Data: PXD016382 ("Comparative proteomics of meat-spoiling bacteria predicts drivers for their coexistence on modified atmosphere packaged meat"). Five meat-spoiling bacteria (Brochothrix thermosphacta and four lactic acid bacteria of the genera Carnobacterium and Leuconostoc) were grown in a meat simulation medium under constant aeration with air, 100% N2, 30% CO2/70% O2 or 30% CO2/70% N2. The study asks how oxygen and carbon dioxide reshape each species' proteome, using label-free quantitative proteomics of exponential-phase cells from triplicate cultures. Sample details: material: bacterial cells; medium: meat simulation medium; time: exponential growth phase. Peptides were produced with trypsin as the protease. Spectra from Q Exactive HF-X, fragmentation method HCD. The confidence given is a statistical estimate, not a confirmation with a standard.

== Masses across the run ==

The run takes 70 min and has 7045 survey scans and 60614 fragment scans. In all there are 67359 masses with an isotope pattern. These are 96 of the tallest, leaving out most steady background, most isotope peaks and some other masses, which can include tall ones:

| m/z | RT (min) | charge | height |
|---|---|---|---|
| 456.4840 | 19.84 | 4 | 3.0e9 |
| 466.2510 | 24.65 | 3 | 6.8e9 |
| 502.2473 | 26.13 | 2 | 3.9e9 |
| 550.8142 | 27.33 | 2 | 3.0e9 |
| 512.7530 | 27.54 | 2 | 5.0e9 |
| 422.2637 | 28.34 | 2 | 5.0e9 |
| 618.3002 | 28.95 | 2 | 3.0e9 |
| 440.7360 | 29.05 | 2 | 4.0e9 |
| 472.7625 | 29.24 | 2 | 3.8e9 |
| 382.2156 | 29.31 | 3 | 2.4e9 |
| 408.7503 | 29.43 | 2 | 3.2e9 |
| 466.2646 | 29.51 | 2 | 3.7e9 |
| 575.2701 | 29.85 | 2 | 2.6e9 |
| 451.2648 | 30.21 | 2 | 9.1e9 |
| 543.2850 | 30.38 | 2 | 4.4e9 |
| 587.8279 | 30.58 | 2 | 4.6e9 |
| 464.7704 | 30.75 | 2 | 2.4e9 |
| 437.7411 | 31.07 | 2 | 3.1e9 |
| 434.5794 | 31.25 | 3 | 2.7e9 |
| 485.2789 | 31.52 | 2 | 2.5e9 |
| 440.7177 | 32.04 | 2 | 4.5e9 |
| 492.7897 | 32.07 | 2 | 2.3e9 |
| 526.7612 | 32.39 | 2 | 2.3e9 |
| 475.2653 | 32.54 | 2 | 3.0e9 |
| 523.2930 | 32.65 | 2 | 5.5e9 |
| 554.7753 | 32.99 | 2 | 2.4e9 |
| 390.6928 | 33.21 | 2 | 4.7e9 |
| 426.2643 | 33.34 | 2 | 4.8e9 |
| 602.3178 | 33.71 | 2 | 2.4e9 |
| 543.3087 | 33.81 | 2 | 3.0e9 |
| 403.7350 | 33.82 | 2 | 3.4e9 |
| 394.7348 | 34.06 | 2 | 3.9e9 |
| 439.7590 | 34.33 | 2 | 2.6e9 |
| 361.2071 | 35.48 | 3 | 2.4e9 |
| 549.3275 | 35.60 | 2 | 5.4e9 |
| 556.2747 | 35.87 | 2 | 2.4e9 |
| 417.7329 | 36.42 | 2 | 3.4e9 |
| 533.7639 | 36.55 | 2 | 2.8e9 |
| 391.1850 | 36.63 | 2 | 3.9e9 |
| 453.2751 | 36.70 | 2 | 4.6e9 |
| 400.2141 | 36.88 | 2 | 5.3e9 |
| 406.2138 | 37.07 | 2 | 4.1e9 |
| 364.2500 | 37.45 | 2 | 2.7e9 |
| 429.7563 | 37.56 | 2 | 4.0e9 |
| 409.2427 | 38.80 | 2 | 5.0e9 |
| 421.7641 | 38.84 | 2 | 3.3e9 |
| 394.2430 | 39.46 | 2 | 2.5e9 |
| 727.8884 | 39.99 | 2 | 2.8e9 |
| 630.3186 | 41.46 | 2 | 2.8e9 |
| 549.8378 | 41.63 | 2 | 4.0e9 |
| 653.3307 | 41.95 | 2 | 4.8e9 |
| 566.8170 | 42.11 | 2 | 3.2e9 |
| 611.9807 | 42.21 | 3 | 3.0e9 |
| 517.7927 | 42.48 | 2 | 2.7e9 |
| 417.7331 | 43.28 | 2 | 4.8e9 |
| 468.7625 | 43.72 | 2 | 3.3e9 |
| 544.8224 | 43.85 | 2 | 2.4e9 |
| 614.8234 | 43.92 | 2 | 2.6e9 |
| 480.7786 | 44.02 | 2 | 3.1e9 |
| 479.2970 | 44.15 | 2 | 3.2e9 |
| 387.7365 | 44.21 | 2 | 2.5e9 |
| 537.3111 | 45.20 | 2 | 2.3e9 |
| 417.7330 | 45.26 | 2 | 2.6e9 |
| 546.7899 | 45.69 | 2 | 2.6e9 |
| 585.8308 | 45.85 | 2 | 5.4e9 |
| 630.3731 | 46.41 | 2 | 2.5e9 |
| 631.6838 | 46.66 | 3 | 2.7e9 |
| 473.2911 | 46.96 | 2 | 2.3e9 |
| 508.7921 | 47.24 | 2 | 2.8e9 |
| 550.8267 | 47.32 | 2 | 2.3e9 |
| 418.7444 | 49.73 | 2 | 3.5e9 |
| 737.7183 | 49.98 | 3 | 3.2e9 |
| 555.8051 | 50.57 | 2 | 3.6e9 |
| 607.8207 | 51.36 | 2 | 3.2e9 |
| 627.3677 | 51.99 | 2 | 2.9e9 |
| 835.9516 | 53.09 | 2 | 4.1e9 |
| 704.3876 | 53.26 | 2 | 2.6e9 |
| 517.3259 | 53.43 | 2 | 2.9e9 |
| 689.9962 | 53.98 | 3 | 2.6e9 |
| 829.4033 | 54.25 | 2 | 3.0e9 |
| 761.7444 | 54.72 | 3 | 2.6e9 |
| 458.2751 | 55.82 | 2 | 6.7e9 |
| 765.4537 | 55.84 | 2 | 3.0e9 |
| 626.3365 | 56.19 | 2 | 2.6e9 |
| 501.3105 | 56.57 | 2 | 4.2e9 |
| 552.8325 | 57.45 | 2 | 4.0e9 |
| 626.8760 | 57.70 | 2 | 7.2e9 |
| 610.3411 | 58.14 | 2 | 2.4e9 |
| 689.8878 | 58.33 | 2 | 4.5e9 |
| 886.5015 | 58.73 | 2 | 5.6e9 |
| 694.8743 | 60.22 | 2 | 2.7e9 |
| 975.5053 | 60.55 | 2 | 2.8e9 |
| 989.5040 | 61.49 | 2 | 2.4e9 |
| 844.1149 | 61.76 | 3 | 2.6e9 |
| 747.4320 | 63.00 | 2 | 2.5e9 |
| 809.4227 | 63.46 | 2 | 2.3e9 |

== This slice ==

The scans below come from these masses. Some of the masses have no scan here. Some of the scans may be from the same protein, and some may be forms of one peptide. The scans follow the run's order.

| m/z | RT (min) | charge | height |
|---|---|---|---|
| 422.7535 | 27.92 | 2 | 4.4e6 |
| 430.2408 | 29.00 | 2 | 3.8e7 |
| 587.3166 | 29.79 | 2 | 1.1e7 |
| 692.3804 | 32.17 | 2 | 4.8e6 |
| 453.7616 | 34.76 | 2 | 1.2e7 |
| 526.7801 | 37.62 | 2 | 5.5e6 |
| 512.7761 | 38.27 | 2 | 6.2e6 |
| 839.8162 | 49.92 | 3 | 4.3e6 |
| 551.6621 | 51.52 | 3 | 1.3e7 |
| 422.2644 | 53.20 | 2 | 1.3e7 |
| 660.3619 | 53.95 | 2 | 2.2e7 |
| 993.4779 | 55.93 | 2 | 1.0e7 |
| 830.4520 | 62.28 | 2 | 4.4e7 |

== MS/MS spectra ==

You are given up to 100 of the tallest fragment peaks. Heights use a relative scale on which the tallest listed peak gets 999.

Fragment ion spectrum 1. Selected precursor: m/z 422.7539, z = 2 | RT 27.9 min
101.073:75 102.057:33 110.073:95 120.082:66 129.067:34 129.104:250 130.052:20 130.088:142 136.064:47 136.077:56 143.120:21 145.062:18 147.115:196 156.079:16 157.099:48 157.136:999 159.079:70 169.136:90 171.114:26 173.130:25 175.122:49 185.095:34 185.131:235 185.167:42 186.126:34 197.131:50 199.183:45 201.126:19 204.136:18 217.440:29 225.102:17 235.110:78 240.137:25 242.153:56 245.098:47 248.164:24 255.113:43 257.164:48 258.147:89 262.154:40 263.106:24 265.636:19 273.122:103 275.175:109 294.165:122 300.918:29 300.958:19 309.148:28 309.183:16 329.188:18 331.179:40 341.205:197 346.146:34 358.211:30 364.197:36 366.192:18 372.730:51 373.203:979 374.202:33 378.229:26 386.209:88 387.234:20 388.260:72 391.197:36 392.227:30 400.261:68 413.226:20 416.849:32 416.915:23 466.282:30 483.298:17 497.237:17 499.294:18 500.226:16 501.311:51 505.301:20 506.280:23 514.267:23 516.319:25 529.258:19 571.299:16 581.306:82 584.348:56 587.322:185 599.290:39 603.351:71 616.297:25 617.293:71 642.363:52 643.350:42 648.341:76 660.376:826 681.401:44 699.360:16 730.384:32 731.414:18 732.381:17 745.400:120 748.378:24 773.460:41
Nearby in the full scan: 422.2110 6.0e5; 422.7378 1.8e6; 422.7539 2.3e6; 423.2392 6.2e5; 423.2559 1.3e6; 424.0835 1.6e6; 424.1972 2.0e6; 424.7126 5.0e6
Labelled peaks: 147.115 (y1 +K) | 275.175 (y2 +Q) | 388.260 (y3 +I) | 516.319 (y4 +Q) | 603.351 (y5 +S) | 660.376 (y6 +G) | 773.460 (y7 +L) | 387.234 (y7++) | 185.131 (b2 +AL) | 242.153 (b3 +G) | 329.188 (b4 +S) | 129.104 (y1-H2O) | 130.088 (y1-NH3) | 257.164 (y2-H2O) | 258.147 (y2-NH3) | 499.294 (y4-NH3) | 642.363 (y6-H2O) | 643.350 (y6-NH3) | 378.229 (y7-H2O++) | 157.136 (a2) | 255.113 (internal-GSQ-H2O) | 273.122 (internal-GSQ) | 386.209 (internal-LGSQ) | 101.073 (Imm-Q)
Assignment: ALGSQIQK (prob. 99%)

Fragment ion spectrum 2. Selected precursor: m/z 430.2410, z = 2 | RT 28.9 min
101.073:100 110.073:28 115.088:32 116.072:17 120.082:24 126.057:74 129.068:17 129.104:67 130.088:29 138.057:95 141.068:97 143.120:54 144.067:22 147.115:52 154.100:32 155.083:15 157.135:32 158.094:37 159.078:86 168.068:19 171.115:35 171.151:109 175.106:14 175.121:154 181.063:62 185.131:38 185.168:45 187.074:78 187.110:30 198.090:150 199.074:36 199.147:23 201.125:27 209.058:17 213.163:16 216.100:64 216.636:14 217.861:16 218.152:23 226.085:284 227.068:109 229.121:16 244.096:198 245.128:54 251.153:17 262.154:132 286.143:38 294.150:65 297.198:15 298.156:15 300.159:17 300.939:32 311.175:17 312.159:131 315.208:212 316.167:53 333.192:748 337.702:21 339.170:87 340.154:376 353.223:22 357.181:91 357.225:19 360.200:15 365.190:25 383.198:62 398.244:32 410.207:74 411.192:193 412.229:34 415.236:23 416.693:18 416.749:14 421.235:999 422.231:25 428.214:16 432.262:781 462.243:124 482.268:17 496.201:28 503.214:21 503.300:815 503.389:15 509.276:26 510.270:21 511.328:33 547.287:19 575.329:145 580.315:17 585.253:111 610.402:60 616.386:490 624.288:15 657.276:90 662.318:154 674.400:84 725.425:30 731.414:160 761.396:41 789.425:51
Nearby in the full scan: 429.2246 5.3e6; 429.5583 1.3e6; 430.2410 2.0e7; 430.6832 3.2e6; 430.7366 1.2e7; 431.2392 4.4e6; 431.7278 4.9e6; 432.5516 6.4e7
Labelled peaks: 175.121 (y1 +R) | 262.154 (y2 +S) | 333.192 (y3 +A) | 432.262 (y4 +V) | 216.636 (y4++) | 503.300 (y5 +A) | 616.386 (y6 +L) | 731.414 (y7 +D) | 244.096 (b2 +QD) | 357.181 (b3 +L) | 158.094 (y1-NH3) | 245.128 (y2-NH3) | 316.167 (y3-NH3) | 415.236 (y4-NH3) | 226.085 (b2-H2O) | 227.068 (b2-NH3) | 339.170 (b3-H2O) | 340.154 (b3-NH3) | 410.207 (b4-H2O) | 411.192 (b4-NH3) | 509.276 (b5-H2O) | 580.315 (b6-H2O) | 101.073 (a1) | 216.100 (a2) | 421.235 (p-H2O++) | 141.068 (internal-AS-H2O) | 143.120 (internal-AV-CO) | 157.135 (internal-LA-CO) | 159.078 (internal-AS) | 171.115 (internal-AV) | 185.131 (internal-LA) | 201.125 (internal-DL-CO) | 229.121 (internal-DL) | 300.159 (internal-DLA)
Assignment: QDLAVASR (prob. 99%)

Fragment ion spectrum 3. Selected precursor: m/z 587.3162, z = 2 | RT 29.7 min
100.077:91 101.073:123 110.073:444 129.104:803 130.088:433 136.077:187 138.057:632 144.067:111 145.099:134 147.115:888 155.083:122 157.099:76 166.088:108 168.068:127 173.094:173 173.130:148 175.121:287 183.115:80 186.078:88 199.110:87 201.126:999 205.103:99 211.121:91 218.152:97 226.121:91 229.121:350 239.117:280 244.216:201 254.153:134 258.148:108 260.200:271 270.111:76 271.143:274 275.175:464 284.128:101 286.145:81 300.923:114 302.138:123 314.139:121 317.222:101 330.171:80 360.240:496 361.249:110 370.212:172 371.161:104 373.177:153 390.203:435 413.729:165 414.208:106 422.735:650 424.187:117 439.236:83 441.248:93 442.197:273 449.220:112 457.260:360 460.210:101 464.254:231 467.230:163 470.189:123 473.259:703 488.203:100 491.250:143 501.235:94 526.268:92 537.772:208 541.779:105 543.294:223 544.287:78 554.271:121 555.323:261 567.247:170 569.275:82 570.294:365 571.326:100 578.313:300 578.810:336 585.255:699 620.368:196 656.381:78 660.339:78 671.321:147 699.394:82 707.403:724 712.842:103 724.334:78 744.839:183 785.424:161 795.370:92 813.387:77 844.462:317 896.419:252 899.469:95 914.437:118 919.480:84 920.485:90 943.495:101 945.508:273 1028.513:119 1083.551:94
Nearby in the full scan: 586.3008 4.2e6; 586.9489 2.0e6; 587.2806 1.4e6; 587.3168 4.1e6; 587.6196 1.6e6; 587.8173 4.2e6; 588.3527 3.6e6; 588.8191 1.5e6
Labelled peaks: 147.115 (y1 +K) | 260.200 (y2 +L) | 361.249 (y3 +T) | 620.368 (y6 +STA) | 707.403 (y7 +S) | 844.462 (y8 +H) | 422.735 (y8++) | 945.508 (y9 +T) | 473.259 (y9++) | 229.121 (b2 +DI) | 330.171 (b3 +T) | 467.230 (b4 +H) | 813.387 (b8) | 914.437 (b9 +T) | 129.104 (y1-H2O) | 130.088 (y1-NH3) | 413.729 (y8-H2O++) | 464.254 (y9-H2O++) | 449.220 (b4-H2O) | 724.334 (b7-H2O) | 795.370 (b8-H2O) | 896.419 (b9-H2O) | 201.126 (a2) | 439.236 (a4) | 578.313 (p-H2O++) | 110.073 (Imm-H) | 578.810 (p-H2O++ M+1)
Assignment: DITHSSTATLK (prob. 99%)

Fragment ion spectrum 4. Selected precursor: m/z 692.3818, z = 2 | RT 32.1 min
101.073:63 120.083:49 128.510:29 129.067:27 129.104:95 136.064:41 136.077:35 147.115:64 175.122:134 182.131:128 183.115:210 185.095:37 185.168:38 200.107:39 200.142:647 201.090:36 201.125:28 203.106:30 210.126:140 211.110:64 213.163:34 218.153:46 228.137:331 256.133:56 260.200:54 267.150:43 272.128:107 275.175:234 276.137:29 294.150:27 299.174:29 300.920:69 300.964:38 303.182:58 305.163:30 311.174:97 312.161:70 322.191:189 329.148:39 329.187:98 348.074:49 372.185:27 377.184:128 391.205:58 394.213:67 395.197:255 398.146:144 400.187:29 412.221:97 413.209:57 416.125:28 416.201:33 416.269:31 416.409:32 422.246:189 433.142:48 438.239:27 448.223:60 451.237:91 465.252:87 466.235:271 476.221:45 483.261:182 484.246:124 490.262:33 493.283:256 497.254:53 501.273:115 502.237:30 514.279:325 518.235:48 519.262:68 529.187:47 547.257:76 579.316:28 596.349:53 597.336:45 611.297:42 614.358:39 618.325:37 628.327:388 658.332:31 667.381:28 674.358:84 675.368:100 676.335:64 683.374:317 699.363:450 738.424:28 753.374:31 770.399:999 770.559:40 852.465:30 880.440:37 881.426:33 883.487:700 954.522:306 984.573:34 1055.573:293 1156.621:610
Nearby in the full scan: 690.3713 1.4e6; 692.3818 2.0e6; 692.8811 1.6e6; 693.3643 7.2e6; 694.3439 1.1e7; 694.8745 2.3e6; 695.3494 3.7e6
Labelled peaks: 175.122 (y1 +R) | 303.182 (y2 +Q) | 514.279 (y4 +PN) | 628.327 (y5 +N) | 699.363 (y6 +A) | 770.399 (y7 +A) | 883.487 (y8 +I) | 954.522 (y9 +A) | 1055.573 (y10 +T) | 1156.621 (y11 +T) | 228.137 (b2 +QV) | 329.187 (b3 +T) | 501.273 (b5 +TA) | 614.358 (b6 +I) | 497.254 (y4-NH3) | 611.297 (y5-NH3) | 753.374 (y7-NH3) | 210.126 (b2-H2O) | 211.110 (b2-NH3) | 311.174 (b3-H2O) | 312.161 (b3-NH3) | 412.221 (b4-H2O) | 413.209 (b4-NH3) | 483.261 (b5-H2O) | 484.246 (b5-NH3) | 596.349 (b6-H2O) | 597.336 (b6-NH3) | 667.381 (b7-H2O) | 738.424 (b8-H2O) | 852.465 (b9-H2O) | 101.073 (a1) | 200.142 (a2) | 683.374 (p-H2O++) | 183.115 (internal-VT-H2O) | 185.095 (internal-TT-H2O) | 201.125 (internal-VT) | 203.106 (internal-TT)
Assignment: QVTTAIAANPNQR (prob. 99%)

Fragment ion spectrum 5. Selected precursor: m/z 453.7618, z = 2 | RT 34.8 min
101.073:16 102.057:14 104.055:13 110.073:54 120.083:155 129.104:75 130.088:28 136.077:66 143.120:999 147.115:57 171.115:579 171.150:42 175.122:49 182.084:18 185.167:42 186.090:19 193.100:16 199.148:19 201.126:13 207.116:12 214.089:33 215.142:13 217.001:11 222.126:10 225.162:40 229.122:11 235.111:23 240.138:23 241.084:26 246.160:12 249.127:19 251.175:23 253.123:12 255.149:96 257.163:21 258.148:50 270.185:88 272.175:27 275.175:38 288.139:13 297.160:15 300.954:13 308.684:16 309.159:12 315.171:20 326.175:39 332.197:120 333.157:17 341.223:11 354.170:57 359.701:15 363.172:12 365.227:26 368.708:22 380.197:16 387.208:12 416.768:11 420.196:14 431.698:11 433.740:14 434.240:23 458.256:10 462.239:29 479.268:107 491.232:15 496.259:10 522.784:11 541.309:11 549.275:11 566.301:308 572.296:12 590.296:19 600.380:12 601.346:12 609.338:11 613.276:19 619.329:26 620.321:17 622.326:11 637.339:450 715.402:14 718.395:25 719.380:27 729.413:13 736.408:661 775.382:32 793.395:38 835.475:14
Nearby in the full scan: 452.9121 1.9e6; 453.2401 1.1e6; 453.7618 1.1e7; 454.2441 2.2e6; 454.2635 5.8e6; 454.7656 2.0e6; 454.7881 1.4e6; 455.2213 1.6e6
Labelled peaks: 147.115 (y1 +K) | 275.175 (y2 +Q) | 332.197 (y3 +G) | 479.268 (y4 +F) | 240.138 (y4++) | 566.301 (y5 +S) | 637.339 (y6 +A) | 736.408 (y7 +V) | 368.708 (y7++) | 835.475 (y8 +V) | 171.115 (b2 +AV) | 270.185 (b3 +V) | 341.223 (b4 +A) | 129.104 (y1-H2O) | 130.088 (y1-NH3) | 257.163 (y2-H2O) | 258.148 (y2-NH3) | 315.171 (y3-NH3) | 462.239 (y4-NH3) | 549.275 (y5-NH3) | 619.329 (y6-H2O) | 718.395 (y7-H2O) | 719.380 (y7-NH3) | 359.701 (y7-H2O++) | 143.120 (a2) | 171.150 (internal-VV-CO) | 186.090 (internal-GQ) | 199.148 (internal-VV) | 207.116 (internal-SF-CO) | 235.111 (internal-SF) | 333.157 (internal-FGQ) | 363.172 (internal-ASFG) | 420.196 (internal-SFGQ) | 101.073 (Imm-Q) | 120.083 (Imm-F)
Assignment: AVVASFGQK (prob. 99%)

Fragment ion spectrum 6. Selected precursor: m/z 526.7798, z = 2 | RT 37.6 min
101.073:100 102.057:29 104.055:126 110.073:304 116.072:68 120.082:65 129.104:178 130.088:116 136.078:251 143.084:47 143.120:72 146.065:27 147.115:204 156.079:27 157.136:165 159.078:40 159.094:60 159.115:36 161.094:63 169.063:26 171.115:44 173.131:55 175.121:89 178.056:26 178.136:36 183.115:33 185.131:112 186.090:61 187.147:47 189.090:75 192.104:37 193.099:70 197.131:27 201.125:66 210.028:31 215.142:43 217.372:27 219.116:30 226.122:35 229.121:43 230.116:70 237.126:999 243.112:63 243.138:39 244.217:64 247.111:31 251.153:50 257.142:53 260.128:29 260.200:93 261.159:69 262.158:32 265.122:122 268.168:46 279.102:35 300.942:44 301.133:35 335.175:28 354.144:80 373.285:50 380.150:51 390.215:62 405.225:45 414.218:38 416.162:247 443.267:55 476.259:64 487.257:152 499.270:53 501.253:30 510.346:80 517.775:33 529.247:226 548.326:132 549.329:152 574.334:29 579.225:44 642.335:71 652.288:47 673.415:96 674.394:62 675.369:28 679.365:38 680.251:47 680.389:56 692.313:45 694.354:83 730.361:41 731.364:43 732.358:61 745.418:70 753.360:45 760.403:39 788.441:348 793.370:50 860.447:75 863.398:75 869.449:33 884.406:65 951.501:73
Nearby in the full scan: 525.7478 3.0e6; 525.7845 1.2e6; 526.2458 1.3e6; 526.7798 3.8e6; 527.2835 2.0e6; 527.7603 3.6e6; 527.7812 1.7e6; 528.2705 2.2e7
Labelled peaks: 147.115 (y1 +K) | 260.200 (y2 +I) | 373.285 (y3 +I) | 510.346 (y4 +H) | 673.415 (y5 +Y) | 788.441 (y6 +D) | 951.501 (y7 +Y) | 476.259 (y7++) | 265.122 (b2 +TY) | 380.150 (b3 +D) | 129.104 (y1-H2O) | 130.088 (y1-NH3) | 247.111 (b2-H2O) | 237.126 (a2) | 517.775 (p-H2O++) | 414.218 (internal-YHI) | 416.162 (internal-DYH) | 529.247 (internal-DYHI) | 579.225 (internal-YDYH) | 110.073 (Imm-H) | 136.078 (Imm-Y)
Assignment: TYDYHIIK (prob. 99%)

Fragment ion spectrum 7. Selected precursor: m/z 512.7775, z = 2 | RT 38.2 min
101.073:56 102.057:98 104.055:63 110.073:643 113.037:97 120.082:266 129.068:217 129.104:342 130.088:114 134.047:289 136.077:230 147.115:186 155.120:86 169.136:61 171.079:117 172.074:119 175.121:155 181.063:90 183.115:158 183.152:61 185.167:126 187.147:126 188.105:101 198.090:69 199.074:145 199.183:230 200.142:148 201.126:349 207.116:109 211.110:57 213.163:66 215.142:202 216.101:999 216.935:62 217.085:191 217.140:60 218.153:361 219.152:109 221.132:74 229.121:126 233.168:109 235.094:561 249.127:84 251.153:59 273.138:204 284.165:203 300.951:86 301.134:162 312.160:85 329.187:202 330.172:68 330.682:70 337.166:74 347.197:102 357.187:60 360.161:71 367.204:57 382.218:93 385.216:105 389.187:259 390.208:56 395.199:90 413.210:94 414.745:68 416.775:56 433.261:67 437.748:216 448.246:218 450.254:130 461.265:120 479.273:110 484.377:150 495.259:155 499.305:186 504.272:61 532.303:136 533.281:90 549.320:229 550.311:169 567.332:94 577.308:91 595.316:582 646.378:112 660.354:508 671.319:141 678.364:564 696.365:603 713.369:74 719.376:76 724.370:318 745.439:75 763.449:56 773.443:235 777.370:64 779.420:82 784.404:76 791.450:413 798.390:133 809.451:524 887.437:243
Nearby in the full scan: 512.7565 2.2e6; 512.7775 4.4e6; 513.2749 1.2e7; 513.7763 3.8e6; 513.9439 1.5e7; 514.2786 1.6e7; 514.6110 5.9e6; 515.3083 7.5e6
Labelled peaks: 147.115 (y1 +K) | 218.153 (y2 +A) | 347.197 (y3 +E) | 448.246 (y4 +T) | 595.316 (y5 +F) | 696.365 (y6 +T) | 809.451 (y7 +L) | 216.101 (b2 +TN) | 329.187 (b3 +L) | 577.308 (b5 +TF) | 129.104 (y1-H2O) | 130.088 (y1-NH3) | 200.142 (y2-H2O) | 201.126 (y2-NH3) | 330.172 (y3-NH3) | 198.090 (b2-H2O) | 199.074 (b2-NH3) | 312.160 (b3-NH3) | 413.210 (b4-NH3) | 188.105 (a2) | 102.057 (Imm-E) | 120.082 (Imm-F)
Assignment: TNLTFTEAK (prob. 99%)

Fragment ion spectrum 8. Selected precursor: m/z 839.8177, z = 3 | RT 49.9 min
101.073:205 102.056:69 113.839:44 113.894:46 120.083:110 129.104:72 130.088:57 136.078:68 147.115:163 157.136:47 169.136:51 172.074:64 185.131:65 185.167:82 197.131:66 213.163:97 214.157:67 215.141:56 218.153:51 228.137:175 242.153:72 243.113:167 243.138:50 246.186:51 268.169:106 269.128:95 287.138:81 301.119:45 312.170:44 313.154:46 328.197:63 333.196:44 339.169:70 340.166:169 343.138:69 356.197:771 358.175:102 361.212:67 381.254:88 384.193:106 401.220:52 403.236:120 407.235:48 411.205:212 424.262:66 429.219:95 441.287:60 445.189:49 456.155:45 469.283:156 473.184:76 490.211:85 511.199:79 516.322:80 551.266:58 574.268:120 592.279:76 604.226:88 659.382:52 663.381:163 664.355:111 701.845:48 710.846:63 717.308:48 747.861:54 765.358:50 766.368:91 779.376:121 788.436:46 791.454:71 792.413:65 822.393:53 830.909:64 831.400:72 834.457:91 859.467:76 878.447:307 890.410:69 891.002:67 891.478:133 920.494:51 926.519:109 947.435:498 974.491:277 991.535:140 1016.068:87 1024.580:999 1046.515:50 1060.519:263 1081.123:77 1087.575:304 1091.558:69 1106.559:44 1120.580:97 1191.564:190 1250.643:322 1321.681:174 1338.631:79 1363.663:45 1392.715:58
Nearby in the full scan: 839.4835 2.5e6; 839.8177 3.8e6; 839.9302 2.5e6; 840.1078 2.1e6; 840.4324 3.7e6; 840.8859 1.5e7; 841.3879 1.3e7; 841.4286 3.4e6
Labelled peaks: 147.115 (y1 +K) | 834.457 (y15++) | 891.002 (y16++ +I) | 926.519 (y17++ +A) | 1024.580 (y19++ +PV) | 1081.123 (y20++ +L) | 228.137 (b2 +IN) | 356.197 (b3 +Q) | 469.283 (b4 +L) | 129.104 (y1-H2O) | 130.088 (y1-NH3) | 1016.068 (y19-NH3++) | 339.169 (b3-NH3) | 441.287 (a4) | 268.169 (internal-PVA) | 301.119 (internal-DNA) | 381.254 (internal-LPVA) | 101.073 (Imm-Q)
Assignment: INQLPVAIVNQDNASRPLANQLK picked at isotope +1 (prob. 90%)

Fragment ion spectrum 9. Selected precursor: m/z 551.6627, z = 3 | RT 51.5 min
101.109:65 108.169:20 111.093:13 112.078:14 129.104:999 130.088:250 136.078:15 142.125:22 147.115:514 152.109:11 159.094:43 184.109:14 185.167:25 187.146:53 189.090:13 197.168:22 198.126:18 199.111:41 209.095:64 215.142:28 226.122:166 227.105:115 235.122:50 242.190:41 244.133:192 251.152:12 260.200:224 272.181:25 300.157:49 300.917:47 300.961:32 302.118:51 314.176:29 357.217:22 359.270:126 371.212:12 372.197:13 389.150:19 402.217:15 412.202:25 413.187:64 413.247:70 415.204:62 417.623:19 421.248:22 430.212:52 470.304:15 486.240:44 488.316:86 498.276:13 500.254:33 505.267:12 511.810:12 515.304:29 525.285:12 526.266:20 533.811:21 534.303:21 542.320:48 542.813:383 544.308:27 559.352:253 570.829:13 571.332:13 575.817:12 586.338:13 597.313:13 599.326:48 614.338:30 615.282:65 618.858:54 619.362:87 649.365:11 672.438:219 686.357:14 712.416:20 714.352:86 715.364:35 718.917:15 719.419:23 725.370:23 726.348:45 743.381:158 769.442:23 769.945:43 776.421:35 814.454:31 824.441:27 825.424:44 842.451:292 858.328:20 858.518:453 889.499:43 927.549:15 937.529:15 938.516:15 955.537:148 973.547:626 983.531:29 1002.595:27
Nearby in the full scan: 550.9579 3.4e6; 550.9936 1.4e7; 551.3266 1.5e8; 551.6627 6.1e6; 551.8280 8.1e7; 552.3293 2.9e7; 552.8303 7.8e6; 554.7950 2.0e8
Labelled peaks: 147.115 (y1 +K) | 505.267 (y5) | 776.421 (y8 +GIT) | 1002.595 (y10 +LI) | 618.858 (y12++ +PH) | 718.917 (y14++ +SL) | 769.442 (y15++ +T) | 215.142 (b2 +IT) | 129.104 (y1-H2O) | 130.088 (y1-NH3) | 244.133 (y5-H2O++) | 187.146 (a2) | 101.109 (Imm-K) | 619.362 (y12++ M+1) | 719.419 (y14++ M+1) | 769.945 (y15++ M+1)
Assignment: ITSLPHLIGITAASEK picked at isotope +2 (prob. 99%)

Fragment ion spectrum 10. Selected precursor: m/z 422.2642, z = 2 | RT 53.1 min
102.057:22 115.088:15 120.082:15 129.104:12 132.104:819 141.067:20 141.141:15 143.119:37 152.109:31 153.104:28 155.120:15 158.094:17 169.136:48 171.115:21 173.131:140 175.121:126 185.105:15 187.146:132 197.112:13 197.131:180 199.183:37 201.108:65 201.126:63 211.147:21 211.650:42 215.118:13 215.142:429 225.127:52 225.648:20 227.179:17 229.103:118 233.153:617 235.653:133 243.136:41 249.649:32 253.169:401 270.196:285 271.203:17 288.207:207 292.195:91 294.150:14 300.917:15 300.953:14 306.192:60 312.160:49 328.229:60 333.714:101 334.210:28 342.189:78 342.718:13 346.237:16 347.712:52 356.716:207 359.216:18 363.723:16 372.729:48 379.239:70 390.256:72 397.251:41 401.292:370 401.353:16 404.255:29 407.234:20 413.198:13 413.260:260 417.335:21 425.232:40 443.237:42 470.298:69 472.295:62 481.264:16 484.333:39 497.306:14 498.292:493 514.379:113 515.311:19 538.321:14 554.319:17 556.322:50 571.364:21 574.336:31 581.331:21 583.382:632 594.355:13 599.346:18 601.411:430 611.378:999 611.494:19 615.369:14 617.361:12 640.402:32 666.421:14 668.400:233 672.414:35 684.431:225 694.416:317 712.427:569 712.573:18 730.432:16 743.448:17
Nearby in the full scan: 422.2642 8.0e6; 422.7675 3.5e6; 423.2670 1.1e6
Labelled peaks: 132.104 (y1 +L) | 233.153 (y2 +T) | 346.237 (y3 +L) | 574.336 (y5 +PM) | 730.432 (y6 +R) | 270.196 (b2 +LR) | 498.292 (b4 +PM) | 249.649 (b4++) | 611.378 (b5 +L) | 306.192 (b5++) | 712.427 (b6 +T) | 356.716 (b6++) | 215.142 (y2-H2O) | 328.229 (y3-H2O) | 556.322 (y5-H2O) | 253.169 (b2-NH3) | 481.264 (b4-NH3) | 594.355 (b5-NH3) | 694.416 (b6-H2O) | 347.712 (b6-H2O++) | 470.298 (a4) | 583.382 (a5) | 684.431 (a6) | 413.260 (p-H2O++) | 201.108 (internal-PM-CO) | 229.103 (internal-PM) | 342.189 (internal-PML) | 443.237 (internal-PMLT)
Assignment: LRPMLTL (prob. 95%)

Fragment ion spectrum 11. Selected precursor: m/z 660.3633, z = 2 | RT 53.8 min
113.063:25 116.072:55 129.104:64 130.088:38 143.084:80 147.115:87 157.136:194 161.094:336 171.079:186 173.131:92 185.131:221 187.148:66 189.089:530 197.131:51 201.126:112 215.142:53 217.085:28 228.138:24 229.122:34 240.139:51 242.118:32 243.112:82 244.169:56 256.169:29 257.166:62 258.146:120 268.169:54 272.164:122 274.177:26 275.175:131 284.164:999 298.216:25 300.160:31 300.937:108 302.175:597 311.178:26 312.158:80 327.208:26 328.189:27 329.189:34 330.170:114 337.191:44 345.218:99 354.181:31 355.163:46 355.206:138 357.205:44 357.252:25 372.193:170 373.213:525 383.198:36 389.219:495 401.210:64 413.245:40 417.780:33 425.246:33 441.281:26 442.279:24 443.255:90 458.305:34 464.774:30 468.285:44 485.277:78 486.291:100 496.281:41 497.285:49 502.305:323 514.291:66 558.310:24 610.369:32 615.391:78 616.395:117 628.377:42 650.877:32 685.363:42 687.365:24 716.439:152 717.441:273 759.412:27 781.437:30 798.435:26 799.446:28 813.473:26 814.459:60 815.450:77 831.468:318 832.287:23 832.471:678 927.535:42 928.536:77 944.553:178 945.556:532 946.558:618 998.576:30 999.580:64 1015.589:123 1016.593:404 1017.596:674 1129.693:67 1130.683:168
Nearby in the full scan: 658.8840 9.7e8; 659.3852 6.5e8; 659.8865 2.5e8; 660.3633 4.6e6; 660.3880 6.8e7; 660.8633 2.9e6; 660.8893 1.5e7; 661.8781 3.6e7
Labelled peaks: 147.115 (y1 +K) | 244.169 (y2 +P) | 357.252 (y3 +L) | 759.412 (y6 +SEW) | 215.142 (b2 +LT) | 129.104 (y1-H2O) | 130.088 (y1-NH3) | 197.131 (b2-H2O) | 268.169 (b3-H2O) | 187.148 (a2)
Assignment: LTAFQSEWLPK (prob. 90%)
Further peaks fit a co-eluting peptide: TSLAIDTILNQK, charge 2, m/z 658.88; its peaks: 189.089 (b2) | 275.175 (y2) | 302.175 (b3) | 373.213 (b4) | 389.219 (y3) | 502.305 (y4) | 615.391 (y5) | 716.439 (y6) | 831.468 (y7) | 944.553 (y8) | 1015.589 (y9)

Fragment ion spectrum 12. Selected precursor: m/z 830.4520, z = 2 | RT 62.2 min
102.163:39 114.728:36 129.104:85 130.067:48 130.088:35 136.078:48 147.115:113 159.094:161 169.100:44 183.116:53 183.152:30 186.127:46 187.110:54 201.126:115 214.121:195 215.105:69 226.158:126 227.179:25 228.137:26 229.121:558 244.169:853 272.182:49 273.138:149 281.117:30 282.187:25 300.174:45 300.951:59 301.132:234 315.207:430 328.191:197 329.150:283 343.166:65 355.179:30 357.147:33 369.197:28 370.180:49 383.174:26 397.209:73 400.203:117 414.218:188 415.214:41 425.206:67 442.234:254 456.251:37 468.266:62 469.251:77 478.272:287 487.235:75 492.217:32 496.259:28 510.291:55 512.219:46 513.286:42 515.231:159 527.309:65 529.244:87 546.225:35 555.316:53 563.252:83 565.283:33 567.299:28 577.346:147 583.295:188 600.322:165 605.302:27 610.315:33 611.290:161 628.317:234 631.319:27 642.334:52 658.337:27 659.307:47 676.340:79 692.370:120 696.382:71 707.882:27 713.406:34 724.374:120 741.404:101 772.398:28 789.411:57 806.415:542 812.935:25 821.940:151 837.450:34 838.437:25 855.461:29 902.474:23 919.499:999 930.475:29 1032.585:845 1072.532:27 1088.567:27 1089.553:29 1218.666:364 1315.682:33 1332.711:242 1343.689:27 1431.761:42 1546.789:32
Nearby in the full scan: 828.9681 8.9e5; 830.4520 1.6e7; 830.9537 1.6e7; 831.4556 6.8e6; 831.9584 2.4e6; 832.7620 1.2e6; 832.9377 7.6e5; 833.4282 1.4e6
Labelled peaks: 147.115 (y1 +K) | 244.169 (y2 +P) | 315.207 (y3 +A) | 478.272 (y4 +Y) | 577.346 (y5 +V) | 692.370 (y6 +D) | 806.415 (y7 +N) | 919.499 (y8 +L) | 1032.585 (y9 +L) | 1218.666 (y10 +W) | 1332.711 (y11 +N) | 229.121 (b2 +ID) | 328.191 (b3 +V) | 442.234 (b4 +N) | 628.317 (b5 +W) | 741.404 (b6 +L) | 129.104 (y1-H2O) | 130.088 (y1-NH3) | 226.158 (y2-H2O) | 902.474 (y8-NH3) | 1315.682 (y11-NH3) | 707.882 (y12-NH3++) | 425.206 (b4-NH3) | 611.290 (b5-NH3) | 724.374 (b6-NH3) | 201.126 (a2) | 600.322 (a5) | 713.406 (a6) | 821.940 (p-NH3++) | 169.100 (internal-AP) | 186.127 (internal-VN-CO) | 187.110 (internal-DV-CO) | 214.121 (internal-VN) | 215.105 (internal-DV) | 227.179 (internal-LL) | 228.137 (internal-LN) | 272.182 (internal-WL-CO) | 273.138 (internal-NW-CO) | 300.174 (internal-WL) | 301.132 (internal-NW) | 329.150 (internal-DVN) | 343.166 (internal-LND) | 400.203 (internal-VNW) | 414.218 (internal-NWL) | 456.251 (internal-LLND) | 492.217 (internal-NDVY) | 513.286 (internal-VNWL) | 515.231 (internal-DVNW) | 136.078 (Imm-Y) | 159.094 (Imm-W)
Assignment: IDVNWLLNDVYAPK (prob. 99%)

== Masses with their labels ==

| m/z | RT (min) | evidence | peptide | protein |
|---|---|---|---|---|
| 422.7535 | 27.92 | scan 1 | ALGSQIQK | ABC transporter permease (A0A9Q3SVX6) |
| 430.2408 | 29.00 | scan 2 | QDLAVASR | Polyprenyl synthetase family protein (A0A9Q3SUX0) |
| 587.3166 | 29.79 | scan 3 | DITHSSTATLK | ABC transporter permease (A0A9Q3SVX6) |
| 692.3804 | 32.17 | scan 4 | QVTTAIAANPNQR | ABC transporter permease (A0A9Q3SVX6) |
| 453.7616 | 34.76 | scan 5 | AVVASFGQK | Polyprenyl synthetase family protein (A0A9Q3SUX0) |
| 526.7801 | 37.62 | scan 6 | TYDYHIIK | ABC transporter permease (A0A9Q3SVX6) |
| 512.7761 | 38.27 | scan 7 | TNLTFTEAK | a variant or close relative of ABC transporter permease (A0A9Q3SVX6) |
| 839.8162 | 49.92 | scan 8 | INQLPVAIVNQDNASRPLANQLK picked at isotope +1 | ABC transporter permease (A0A9Q3SVX6) |
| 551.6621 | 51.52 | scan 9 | ITSLPHLIGITAASEK picked at isotope +2 | Polyprenyl synthetase family protein (A0A9Q3SUX0) |
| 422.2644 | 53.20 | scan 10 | LRPMLTL | Polyprenyl synthetase family protein (A0A9Q3SUX0) |
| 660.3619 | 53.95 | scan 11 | LTAFQSEWLPK | Polyprenyl synthetase family protein (A0A9Q3SUX0) |
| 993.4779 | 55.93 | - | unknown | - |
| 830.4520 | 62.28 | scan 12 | IDVNWLLNDVYAPK | Polyprenyl synthetase family protein (A0A9Q3SUX0) |

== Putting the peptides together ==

- Scans 1, 3, 4, 6, 7 and 8: 6 peptides of ABC transporter permease (KIJ12_00175, A0A9Q3SVX6) or of its close relatives.
- Scans 2, 5, 9, 10, 11 and 12: 6 peptides of Polyprenyl synthetase family protein (KIJ12_03265, A0A9Q3SUX0). These scans cover residues 4-14, 21-28, 47-62, 177-190 and 256-271 of its 309 residues.